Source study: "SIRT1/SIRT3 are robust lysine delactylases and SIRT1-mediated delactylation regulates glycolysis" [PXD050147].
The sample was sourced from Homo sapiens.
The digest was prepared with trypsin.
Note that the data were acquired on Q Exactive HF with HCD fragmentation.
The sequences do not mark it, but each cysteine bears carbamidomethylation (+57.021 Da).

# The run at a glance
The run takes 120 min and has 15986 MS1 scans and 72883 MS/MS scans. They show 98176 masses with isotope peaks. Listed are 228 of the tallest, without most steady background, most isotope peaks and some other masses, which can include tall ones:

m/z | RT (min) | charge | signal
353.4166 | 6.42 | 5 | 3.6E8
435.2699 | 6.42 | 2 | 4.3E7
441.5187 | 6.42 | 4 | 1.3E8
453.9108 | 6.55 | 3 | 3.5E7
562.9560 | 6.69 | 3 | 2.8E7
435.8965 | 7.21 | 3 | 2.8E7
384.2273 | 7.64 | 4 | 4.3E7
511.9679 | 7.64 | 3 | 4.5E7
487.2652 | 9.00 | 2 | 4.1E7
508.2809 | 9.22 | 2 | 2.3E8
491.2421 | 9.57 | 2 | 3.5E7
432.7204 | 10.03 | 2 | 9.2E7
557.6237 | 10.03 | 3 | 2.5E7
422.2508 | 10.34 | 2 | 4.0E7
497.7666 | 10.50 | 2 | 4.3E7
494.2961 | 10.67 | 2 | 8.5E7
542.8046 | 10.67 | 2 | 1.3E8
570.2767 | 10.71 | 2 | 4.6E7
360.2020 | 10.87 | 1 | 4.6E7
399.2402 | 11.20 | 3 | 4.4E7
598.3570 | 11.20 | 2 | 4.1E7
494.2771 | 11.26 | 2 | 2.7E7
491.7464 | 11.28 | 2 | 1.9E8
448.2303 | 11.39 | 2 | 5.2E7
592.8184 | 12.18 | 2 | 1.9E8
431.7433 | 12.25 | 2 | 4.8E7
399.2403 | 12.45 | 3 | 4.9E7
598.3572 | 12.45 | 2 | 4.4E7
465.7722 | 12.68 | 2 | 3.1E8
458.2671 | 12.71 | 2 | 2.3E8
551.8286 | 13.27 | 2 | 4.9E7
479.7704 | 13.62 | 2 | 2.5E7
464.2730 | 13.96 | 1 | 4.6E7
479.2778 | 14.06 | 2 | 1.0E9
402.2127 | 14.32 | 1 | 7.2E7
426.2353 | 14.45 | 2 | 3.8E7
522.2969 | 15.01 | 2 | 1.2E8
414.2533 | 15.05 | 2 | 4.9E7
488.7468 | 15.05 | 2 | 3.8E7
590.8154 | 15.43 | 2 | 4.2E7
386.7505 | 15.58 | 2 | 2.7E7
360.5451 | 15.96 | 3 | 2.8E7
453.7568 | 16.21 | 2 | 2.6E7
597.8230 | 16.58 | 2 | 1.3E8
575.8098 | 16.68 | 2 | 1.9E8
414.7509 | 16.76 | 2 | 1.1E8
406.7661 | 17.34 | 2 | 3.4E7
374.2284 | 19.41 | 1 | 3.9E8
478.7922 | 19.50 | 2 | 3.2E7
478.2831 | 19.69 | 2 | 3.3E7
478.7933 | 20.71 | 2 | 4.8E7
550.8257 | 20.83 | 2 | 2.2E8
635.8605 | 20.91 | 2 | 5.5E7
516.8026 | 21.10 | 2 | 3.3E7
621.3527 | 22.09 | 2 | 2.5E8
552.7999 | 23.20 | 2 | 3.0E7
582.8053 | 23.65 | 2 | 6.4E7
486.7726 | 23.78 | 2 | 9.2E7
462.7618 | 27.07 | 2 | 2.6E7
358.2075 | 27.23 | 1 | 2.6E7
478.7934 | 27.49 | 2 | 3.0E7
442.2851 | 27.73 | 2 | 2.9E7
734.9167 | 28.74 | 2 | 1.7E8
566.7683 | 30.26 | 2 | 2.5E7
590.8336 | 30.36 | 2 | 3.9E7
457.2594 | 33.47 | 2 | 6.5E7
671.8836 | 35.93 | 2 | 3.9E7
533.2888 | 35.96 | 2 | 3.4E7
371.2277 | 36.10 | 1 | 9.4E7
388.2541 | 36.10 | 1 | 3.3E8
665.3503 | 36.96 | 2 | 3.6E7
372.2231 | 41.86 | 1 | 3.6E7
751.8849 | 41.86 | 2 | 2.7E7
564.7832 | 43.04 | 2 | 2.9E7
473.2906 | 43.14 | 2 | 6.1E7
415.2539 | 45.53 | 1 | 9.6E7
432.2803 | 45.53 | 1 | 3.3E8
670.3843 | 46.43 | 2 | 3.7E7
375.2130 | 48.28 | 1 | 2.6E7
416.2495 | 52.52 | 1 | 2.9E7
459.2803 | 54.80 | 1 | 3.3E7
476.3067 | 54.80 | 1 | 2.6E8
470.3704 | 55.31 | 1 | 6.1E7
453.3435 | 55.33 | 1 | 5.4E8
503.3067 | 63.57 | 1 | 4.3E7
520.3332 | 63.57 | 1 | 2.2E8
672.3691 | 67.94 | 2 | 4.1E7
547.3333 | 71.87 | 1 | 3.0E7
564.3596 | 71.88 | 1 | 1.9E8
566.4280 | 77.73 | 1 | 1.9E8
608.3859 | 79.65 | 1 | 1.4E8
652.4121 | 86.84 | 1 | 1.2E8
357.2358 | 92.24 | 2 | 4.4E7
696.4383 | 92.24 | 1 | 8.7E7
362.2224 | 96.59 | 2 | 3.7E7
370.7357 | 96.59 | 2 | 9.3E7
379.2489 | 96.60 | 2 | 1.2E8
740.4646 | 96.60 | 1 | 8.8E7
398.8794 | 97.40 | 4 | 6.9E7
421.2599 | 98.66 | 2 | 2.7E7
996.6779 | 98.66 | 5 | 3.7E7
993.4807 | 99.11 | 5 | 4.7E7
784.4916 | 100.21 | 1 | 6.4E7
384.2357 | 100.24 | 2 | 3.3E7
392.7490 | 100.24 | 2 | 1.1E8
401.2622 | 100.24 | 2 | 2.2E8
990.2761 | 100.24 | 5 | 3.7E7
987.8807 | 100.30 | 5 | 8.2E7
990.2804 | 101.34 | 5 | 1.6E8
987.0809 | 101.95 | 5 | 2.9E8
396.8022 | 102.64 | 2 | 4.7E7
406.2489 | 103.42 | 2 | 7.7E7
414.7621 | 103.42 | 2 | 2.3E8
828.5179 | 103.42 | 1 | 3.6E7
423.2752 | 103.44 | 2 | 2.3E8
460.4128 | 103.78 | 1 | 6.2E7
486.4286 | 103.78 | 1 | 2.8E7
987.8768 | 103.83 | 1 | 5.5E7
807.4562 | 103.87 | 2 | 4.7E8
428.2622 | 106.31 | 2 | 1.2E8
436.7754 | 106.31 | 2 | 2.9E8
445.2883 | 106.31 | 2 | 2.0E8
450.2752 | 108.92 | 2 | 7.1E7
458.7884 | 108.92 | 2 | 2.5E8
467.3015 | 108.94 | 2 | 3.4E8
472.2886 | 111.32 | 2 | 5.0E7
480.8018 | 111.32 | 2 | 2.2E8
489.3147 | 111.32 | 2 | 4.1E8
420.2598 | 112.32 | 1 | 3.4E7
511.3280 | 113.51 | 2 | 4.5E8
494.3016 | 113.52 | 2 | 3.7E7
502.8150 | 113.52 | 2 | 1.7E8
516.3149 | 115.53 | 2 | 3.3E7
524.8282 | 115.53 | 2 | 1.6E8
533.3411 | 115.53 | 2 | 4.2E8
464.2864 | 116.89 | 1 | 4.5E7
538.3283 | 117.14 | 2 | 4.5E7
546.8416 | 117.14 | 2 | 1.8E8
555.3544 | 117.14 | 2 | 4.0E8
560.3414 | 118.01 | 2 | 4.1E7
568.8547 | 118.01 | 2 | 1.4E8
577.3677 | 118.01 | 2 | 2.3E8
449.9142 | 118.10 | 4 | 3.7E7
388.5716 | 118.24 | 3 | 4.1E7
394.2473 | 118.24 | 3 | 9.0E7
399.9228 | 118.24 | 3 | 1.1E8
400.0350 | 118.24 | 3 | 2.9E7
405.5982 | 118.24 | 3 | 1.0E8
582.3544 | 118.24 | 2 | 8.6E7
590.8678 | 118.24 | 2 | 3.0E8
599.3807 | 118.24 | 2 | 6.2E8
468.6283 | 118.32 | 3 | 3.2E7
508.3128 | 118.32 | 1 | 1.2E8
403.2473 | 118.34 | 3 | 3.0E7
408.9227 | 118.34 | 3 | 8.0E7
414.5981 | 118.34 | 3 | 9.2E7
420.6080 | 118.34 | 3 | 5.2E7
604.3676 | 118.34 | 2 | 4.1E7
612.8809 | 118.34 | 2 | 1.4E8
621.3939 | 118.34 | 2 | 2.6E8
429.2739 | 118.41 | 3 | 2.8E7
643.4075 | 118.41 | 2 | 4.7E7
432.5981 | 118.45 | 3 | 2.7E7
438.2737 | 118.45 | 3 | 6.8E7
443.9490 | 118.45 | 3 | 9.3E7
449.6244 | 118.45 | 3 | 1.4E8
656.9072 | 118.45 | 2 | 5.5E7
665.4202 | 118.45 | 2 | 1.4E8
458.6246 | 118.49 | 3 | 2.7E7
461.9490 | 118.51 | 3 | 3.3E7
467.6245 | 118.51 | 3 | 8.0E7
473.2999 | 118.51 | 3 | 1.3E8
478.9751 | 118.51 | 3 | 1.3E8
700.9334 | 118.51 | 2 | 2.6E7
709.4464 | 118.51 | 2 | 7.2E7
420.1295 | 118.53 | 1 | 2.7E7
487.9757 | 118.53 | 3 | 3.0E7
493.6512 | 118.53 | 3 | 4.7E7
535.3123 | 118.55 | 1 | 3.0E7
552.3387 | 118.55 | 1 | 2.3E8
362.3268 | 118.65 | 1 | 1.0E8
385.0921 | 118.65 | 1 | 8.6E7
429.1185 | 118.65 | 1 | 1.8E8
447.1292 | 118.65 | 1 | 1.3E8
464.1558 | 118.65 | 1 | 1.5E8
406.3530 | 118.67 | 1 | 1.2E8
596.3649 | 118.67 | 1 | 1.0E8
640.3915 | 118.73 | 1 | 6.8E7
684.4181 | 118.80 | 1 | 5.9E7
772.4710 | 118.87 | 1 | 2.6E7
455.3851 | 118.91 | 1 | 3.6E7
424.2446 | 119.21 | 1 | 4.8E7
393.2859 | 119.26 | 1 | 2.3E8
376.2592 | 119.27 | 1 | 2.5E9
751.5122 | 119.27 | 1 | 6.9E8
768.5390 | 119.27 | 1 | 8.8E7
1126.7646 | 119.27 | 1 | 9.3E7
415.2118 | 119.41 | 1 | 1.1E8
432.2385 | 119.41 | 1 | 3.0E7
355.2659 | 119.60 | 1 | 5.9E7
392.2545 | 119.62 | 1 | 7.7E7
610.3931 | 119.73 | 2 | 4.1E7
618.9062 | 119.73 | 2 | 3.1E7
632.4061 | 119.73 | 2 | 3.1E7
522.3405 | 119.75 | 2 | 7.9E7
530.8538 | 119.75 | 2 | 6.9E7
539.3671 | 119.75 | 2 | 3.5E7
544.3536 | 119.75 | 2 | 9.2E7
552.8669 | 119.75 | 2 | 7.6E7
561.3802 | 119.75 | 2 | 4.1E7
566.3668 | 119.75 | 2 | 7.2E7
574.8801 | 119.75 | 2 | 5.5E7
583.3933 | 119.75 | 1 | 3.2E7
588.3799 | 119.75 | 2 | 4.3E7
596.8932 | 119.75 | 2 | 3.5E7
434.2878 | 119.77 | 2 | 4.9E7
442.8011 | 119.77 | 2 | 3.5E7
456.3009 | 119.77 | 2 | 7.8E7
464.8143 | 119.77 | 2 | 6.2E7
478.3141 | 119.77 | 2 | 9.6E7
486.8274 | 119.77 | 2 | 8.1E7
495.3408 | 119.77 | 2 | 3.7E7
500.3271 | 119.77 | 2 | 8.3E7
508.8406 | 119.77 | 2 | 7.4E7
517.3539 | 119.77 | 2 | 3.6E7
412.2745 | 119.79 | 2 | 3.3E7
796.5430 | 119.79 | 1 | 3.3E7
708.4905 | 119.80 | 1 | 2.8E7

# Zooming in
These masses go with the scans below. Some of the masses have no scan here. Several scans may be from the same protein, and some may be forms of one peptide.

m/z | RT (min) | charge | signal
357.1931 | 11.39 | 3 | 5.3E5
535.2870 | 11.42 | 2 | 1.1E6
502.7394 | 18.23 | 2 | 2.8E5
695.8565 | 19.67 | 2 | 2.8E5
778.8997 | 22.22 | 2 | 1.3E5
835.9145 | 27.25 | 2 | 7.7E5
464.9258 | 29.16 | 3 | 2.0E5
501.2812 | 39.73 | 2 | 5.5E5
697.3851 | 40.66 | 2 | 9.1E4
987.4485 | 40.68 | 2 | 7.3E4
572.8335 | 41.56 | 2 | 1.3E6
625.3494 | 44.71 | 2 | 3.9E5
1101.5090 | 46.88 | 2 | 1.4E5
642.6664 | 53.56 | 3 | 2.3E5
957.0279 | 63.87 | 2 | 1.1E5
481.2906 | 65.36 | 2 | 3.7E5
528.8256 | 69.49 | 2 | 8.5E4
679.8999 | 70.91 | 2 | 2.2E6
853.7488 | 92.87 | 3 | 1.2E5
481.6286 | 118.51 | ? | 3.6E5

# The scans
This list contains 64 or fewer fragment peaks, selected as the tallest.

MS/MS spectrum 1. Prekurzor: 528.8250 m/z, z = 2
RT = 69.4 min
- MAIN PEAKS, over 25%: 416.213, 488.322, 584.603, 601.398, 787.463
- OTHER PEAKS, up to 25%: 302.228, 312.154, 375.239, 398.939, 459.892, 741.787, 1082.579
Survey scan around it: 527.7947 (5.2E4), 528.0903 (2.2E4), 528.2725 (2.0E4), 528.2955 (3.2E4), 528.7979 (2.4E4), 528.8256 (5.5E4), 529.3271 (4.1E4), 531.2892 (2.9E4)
Explained peaks: 375.239 [y2 +K[Lactyl]R]; 488.322 [y3 +I]; 601.398 [y4 +I]; 787.463 [y6 +GE]
Hits:
- GLVGEIIK[Lactyl]R [75%]

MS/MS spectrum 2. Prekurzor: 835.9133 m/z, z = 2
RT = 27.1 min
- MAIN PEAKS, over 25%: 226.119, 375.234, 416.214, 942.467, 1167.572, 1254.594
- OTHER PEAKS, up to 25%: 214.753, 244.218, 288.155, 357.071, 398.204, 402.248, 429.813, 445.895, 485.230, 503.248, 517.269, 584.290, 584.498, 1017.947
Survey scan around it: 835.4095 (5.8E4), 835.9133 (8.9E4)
Explained peaks: 402.248 [y3 +NIR]; 517.269 [y4 +D]; 942.467 [y8]; 1167.572 [y10 +PQ]; 584.290 [y10^2]; 1254.594 [y11 +S]; 416.214 [b3 +NTK[Lactyl]]; 503.248 [b4 +S]; 398.204 [b3-18]; 485.230 [b4-18]; 226.119 [internal PQ]; 288.155 [internal K[Lactyl]S]
Hits:
- NTK[Lactyl]SPQPVNDDNIR at M+1 [40%]

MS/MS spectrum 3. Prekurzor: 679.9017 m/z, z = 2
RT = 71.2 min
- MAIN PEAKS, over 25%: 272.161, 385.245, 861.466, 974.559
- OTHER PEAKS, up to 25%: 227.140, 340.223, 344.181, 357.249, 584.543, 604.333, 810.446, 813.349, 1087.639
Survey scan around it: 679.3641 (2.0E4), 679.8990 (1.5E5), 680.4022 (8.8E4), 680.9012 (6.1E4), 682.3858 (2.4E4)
Explained peaks: 604.333 [y6]; 861.466 [y8 +GK[Lactyl]]; 974.559 [y9 +I]; 1087.639 [y10 +I]; 272.161 [b3 +TGL]; 385.245 [b4 +I]; 357.249 [a4]; 344.181 [internal ETI]
Hits:
- TGLIIGK[Lactyl]GGETIK [40%]

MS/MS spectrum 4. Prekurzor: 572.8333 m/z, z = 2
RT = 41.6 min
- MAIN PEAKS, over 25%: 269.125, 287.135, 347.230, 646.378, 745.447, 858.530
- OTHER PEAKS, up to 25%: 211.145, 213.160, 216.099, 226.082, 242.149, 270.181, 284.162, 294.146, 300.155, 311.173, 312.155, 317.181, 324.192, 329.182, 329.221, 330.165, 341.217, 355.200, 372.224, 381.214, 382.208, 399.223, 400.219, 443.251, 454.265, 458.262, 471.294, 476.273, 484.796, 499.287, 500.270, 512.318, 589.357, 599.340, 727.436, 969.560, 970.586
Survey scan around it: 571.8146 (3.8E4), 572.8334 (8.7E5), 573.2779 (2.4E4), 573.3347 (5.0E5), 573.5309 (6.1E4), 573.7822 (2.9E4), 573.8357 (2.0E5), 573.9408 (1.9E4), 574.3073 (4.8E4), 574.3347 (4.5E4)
Explained peaks: 347.230 [y2 +K[Lactyl]K]; 476.273 [y3 +E]; 589.357 [y4 +I]; 646.378 [y5 +G]; 745.447 [y6 +V]; 858.530 [y7 +L]; 287.135 [b3 +ASQ]; 400.219 [b4 +L]; 499.287 [b5 +V]; 329.221 [y2-18]; 458.262 [y3-18]; 727.436 [y6-18]; 969.560 [y8-17]; 484.796 [y8-18^2]; 269.125 [b3-18]; 382.208 [b4-18]; 372.224 [a4]; 471.294 [a5]; 213.160 [internal LV]; 216.099 [internal SQ]; 242.149 [internal QL]; 270.181 [internal LVG]; 300.155 [internal GIE]; 311.173 [internal SQL-18]; 312.155 [internal EK[Lactyl]-18]; 329.182 [internal SQL]; 330.165 [internal EK[Lactyl]]; 341.217 [internal QLV]; 399.223 [internal VGIE]; 443.251 [internal IEK[Lactyl]]; 500.270 [internal GIEK[Lactyl]]
Hits:
- ASQLVGIEK[Lactyl]K [85%]

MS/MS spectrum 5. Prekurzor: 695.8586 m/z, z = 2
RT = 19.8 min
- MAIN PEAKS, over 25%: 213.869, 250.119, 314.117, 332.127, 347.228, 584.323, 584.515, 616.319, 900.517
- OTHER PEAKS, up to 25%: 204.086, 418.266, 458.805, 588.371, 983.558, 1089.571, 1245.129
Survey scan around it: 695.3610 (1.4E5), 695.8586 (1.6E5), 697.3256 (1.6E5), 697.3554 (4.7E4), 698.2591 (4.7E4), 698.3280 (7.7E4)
Explained peaks: 347.228 [y2 +K[Lactyl]K]; 418.266 [y3 +A]; 588.371 [y5 +GL]; 900.517 [y8 +PSQ]; 616.319 [y11^2 +PSM[Oxidation]]; 983.558 [y9-64]; 584.323 [y11-64^2]; 314.117 [internal PSM[Oxidation]-18]; 332.127 [internal PSM[Oxidation]]
Hits:
- SAPSM[Oxidation]PSQGLAK[Lactyl]K at M+1 [35%]

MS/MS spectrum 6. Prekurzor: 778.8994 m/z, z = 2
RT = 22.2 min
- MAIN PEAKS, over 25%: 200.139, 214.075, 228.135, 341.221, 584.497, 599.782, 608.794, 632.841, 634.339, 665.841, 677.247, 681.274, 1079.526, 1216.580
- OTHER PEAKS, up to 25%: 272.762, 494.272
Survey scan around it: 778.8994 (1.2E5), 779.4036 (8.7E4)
Explained peaks: 634.339 [y5]; 1079.526 [y10]; 1216.580 [y11 +H]; 608.794 [y11^2]; 228.135 [b2 +NI]; 341.221 [b3 +I]; 599.782 [y11-18^2]; 200.139 [a2]
Hits:
- NIIHGSDSVK[Lactyl]SAEK [35%]

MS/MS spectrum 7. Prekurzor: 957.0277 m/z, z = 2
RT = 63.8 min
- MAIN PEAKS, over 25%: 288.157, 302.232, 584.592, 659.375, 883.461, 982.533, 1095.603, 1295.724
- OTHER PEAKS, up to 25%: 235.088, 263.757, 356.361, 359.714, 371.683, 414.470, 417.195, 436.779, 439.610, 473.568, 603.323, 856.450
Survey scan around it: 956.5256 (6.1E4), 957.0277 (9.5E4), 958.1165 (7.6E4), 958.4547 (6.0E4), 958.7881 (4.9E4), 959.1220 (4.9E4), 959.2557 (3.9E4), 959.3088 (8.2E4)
Explained peaks: 659.375 [y6]; 883.461 [y8 +SH]; 982.533 [y9 +V]; 1095.603 [y10 +L]; 1295.724 [y12 +SL]; 856.450 [y15^2 +SK[Lactyl]E]; 288.157 [b3 +TVS]; 417.195 [internal SK[Lactyl]E]
Hits:
- TVSK[Lactyl]ESLLVSHPSVQTK at M+1 [40%]

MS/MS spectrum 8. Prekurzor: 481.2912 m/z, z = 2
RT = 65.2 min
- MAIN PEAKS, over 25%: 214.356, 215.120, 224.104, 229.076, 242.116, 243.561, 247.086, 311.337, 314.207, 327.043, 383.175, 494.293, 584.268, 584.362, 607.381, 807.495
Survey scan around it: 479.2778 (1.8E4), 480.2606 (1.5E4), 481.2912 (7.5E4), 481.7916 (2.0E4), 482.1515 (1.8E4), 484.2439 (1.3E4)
Explained peaks: 494.293 [y3 +K[Lactyl]FK]; 607.381 [y4 +I]; 807.495 [y6 +SL]; 242.116 [b3 +GPS]; 224.104 [b3-18]; 314.207 [internal SLI]
Hits:
- GPSLIK[Lactyl]FK [80%]
- GPSLIKFK[Lactyl] [10%]

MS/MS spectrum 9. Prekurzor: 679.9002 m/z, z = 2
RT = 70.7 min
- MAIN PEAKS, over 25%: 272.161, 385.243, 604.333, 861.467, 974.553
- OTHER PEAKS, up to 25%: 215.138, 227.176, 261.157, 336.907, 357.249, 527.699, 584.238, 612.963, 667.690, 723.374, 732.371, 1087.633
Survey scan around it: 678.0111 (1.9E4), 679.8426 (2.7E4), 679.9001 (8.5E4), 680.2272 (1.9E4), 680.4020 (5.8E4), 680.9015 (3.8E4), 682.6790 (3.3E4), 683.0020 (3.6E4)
Explained peaks: 604.333 [y6]; 861.467 [y8 +GK[Lactyl]]; 974.553 [y9 +I]; 1087.633 [y10 +I]; 272.161 [b3 +TGL]; 385.243 [b4 +I]; 357.249 [a4]; 215.138 [internal TI]; 227.176 [internal LI]
Hits:
- TGLIIGK[Lactyl]GGETIK [40%]

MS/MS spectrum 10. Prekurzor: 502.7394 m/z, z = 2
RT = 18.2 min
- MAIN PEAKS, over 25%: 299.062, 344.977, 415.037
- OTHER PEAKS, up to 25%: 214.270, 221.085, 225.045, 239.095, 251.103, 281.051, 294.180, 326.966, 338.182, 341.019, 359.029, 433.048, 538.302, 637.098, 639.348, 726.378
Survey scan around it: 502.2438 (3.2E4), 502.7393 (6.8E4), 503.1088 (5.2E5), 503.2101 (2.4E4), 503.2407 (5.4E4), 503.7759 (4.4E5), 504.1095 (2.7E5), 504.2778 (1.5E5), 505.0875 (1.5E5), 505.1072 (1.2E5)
Explained peaks: 338.182 [y2 +YR]; 538.302 [y3 +K[Lactyl]]; 639.348 [y4 +T]; 726.378 [y5 +S]; 251.103 [a2]
Hits:
- DYSTK[Lactyl]YR [40%]

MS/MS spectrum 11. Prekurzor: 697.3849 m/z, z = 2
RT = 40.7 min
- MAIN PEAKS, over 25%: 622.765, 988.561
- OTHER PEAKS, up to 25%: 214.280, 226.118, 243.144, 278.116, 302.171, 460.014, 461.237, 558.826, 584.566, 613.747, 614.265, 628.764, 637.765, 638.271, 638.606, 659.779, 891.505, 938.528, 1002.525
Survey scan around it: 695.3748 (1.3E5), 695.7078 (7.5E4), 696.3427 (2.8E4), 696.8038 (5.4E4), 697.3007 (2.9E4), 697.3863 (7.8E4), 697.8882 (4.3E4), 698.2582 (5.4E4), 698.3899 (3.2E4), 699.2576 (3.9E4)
Explained peaks: 891.505 [y7]; 988.561 [y8 +P]; 558.826 [y9^2 +K]; 278.116 [b2 +YN]
Hits:
- YNKPAFLK[Lactyl]NAR [35%]

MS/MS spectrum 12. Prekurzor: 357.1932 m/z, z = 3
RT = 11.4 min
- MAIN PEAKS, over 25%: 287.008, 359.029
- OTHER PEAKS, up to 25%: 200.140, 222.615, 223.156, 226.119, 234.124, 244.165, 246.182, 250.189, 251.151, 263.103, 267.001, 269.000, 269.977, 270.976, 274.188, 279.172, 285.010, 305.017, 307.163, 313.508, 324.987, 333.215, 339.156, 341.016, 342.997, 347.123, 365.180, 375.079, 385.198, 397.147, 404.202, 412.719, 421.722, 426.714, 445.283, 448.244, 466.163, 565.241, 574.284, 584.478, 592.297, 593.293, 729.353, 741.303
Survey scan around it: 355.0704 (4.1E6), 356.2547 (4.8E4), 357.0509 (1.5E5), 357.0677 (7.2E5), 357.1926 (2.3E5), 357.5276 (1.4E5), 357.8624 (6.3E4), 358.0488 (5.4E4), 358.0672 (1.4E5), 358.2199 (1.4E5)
Explained peaks: 246.182 [y2 +VK]; 333.215 [y3 +S]; 448.244 [y4 +D]; 592.297 [y6 +GS]; 729.353 [y7 +H]; 365.180 [y7^2]; 421.722 [y8^2 +I]; 574.284 [y6-18]; 412.719 [y8-18^2]; 200.140 [a2]
Hits:
- NIIHGSDSVK [99%]

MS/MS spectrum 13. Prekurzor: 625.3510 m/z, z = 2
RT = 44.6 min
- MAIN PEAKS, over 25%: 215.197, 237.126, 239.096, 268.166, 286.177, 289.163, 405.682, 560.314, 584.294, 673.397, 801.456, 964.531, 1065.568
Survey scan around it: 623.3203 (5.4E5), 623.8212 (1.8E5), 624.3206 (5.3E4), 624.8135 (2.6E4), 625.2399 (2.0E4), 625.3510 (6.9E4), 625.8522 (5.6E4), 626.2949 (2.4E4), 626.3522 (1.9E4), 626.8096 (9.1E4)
Explained peaks: 289.163 [y2 +NR]; 560.314 [y4 +AK[Lactyl]]; 673.397 [y5 +I]; 801.456 [y6 +Q]; 964.531 [y7 +Y]; 1065.568 [y8 +T]; 286.177 [b3 +AIT]; 268.166 [b3-18]
Hits:
- AITYQIAK[Lactyl]NR [75%]

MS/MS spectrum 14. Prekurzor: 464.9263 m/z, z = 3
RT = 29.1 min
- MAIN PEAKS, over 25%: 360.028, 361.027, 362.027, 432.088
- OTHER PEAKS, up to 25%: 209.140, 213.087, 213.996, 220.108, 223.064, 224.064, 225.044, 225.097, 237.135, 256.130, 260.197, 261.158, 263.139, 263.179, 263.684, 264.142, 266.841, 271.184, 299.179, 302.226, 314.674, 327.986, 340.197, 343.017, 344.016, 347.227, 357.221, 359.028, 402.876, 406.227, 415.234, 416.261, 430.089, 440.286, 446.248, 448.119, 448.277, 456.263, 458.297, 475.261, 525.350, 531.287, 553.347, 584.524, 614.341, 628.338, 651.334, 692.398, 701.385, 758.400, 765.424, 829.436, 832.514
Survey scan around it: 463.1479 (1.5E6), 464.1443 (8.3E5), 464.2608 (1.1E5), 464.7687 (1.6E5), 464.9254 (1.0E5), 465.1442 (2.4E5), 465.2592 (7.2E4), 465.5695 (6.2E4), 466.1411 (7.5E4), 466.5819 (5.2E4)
Explained peaks: 416.261 [y3 +LQR]; 531.287 [y4 +D]; 628.338 [y5 +P]; 314.674 [y5^2]; 357.221 [b2 +K[Lactyl]R]; 553.347 [b4 +PV]; 765.424 [b6 +PD]; 340.197 [b2-17]; 525.350 [a4]
Hits:
- K[Lactyl]RPVPDPDLQR [40%]

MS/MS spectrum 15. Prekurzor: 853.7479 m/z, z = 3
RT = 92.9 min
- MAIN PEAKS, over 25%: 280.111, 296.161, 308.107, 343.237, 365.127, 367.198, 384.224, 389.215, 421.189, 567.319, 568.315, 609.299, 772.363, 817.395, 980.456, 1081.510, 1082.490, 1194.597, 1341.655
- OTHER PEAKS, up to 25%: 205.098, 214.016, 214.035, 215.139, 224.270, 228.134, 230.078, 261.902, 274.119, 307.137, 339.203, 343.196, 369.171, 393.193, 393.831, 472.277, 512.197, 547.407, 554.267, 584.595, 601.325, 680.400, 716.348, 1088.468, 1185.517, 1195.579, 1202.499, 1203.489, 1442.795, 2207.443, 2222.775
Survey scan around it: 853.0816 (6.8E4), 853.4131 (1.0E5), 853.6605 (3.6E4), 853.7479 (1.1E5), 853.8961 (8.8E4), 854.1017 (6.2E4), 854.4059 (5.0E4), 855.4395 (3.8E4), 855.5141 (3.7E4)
Explained peaks: 389.215 [y4]; 609.299 [y6 +GY]; 772.363 [y7 +Y]; 1088.468 [y10 +SND]; 1202.499 [y11 +N]; 384.224 [b4]; 296.161 [b3-17]; 367.198 [b4-17]; 567.319 [b5-17]; 680.400 [b6-17]; 228.134 [internal IGG]; 230.078 [internal GGD]; 343.196 [internal AAK[Lactyl]]
Hits:
- QIAAK[Lactyl]IGGDAGTSLNSNDYGYGGQK at M+2 [40%]

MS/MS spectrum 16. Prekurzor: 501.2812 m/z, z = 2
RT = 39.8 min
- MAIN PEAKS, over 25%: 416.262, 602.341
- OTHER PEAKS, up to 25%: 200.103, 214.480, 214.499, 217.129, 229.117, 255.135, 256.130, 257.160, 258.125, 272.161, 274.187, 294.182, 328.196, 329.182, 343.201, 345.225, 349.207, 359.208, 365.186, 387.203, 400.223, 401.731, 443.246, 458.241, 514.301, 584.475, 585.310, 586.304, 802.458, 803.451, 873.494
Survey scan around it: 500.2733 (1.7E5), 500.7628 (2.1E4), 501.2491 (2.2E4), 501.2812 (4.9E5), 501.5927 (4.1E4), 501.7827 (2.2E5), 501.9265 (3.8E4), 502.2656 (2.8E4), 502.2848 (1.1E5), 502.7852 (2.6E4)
Explained peaks: 274.187 [y2 +VR]; 345.225 [y3 +A]; 416.262 [y4 +A]; 602.341 [y5 +W]; 802.458 [y6 +K[Lactyl]]; 401.731 [y6^2]; 873.494 [y7 +A]; 200.103 [b3 +GAA]; 400.223 [b4 +K[Lactyl]]; 586.304 [b5 +W]; 257.160 [y2-17]; 328.196 [y3-17]; 585.310 [y5-17]; 258.125 [internal WA]; 272.161 [internal AK[Lactyl]]; 359.208 [internal K[Lactyl]W-28]; 387.203 [internal K[Lactyl]W]; 458.241 [internal AK[Lactyl]W]
Hits:
- GAAK[Lactyl]WAAVR [75%]

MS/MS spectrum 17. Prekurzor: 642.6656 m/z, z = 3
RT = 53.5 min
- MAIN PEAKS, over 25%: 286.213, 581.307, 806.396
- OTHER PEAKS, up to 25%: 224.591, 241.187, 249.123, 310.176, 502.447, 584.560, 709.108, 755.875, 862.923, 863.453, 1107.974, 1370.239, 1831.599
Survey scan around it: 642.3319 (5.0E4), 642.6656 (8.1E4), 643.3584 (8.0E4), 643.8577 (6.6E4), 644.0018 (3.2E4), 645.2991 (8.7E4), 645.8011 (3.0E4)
Explained peaks: 310.176 [y2 +YK]; 581.307 [y9^2]; 755.875 [y12^2 +FSD]; 806.396 [y13^2 +T]; 862.923 [y14^2 +I]; 863.453 [b7]; 286.213 [a2]; 249.123 [internal TF]
Hits:
- K[Lactyl]ITFSDVRPNQQEYK at M+1 [40%]

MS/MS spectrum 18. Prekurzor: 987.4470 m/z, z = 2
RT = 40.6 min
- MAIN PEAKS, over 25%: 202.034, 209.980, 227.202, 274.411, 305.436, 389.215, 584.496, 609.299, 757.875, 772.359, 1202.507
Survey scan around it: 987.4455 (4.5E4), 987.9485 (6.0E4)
Explained peaks: 389.215 [y4]; 609.299 [y6 +GY]; 772.359 [y7 +Y]; 1202.507 [b13]
Hits:
- IGGDAGTSLNSNDYGYGGQK [60%]

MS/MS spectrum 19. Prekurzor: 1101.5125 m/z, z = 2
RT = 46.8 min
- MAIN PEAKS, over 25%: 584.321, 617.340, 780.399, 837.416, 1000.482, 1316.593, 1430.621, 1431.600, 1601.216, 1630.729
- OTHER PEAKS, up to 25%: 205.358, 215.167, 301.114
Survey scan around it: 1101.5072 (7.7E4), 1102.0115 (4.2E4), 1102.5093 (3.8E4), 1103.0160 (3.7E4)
Explained peaks: 617.340 [y5]; 780.399 [y6 +Y]; 837.416 [y7 +G]; 1000.482 [y8 +Y]; 1316.593 [y11 +SND]; 1430.621 [y12 +N]; 1630.729 [y14 +SL]; 301.114 [internal GGDA]
Hits:
- IGGDAGTSLNSNDYGYGGQK[Lactyl]R [40%]

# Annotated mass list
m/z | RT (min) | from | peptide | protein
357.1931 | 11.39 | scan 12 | NIIHGSDSVK | NME2 (or a close relative)
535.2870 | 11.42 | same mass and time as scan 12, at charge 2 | NIIHGSDSVK | NME2 (or a close relative)
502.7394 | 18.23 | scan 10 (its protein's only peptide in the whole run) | DYSTK[Lactyl]YR (only a guess) | TXNL4A, if the peptide is right (rests on one peptide)
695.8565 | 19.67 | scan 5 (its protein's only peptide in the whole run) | SAPSM[Oxidation]PSQGLAK[Lactyl]K at M+1 (only a guess) | MYPN, if the peptide is right (rests on one peptide)
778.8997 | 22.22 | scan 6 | NIIHGSDSVK[Lactyl]SAEK (only a guess) | NME2 (or a close relative), if the peptide is right
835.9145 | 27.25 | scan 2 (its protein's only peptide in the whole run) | NTK[Lactyl]SPQPVNDDNIR at M+1 (only a guess) | MYPN, if the peptide is right (rests on one peptide)
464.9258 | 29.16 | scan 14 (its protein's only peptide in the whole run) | K[Lactyl]RPVPDPDLQR (only a guess) | CXXC1, if the peptide is right (rests on one peptide)
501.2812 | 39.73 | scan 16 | GAAK[Lactyl]WAAVR (uncertain) | UTP3, if the peptide is right
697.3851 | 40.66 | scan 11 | YNKPAFLK[Lactyl]NAR (only a guess) | UBE2T, if the peptide is right
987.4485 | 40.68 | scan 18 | IGGDAGTSLNSNDYGYGGQK (uncertain) | FUBP1, if the peptide is right
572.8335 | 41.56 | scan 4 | ASQLVGIEK[Lactyl]K | UBE2T
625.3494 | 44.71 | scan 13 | AITYQIAK[Lactyl]NR (uncertain) | UTP3, if the peptide is right
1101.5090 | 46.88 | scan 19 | IGGDAGTSLNSNDYGYGGQK[Lactyl]R (only a guess) | FUBP1, if the peptide is right
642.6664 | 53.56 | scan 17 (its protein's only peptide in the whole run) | K[Lactyl]ITFSDVRPNQQEYK at M+1 (only a guess) | MYPN, if the peptide is right (rests on one peptide)
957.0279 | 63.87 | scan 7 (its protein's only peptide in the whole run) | TVSK[Lactyl]ESLLVSHPSVQTK at M+1 (only a guess) | MYPN, if the peptide is right (rests on one peptide)
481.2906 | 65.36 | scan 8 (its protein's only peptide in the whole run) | GPSLIK[Lactyl]FK (site uncertain) | ZHX1 (rests on one peptide)
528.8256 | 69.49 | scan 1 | GLVGEIIK[Lactyl]R (uncertain) | NME2 (or a close relative), if the peptide is right
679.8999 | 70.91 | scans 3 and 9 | TGLIIGK[Lactyl]GGETIK (only a guess) | FUBP1, if the peptide is right
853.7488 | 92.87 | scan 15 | QIAAK[Lactyl]IGGDAGTSLNSNDYGYGGQK at M+2 (only a guess) | FUBP1, if the peptide is right
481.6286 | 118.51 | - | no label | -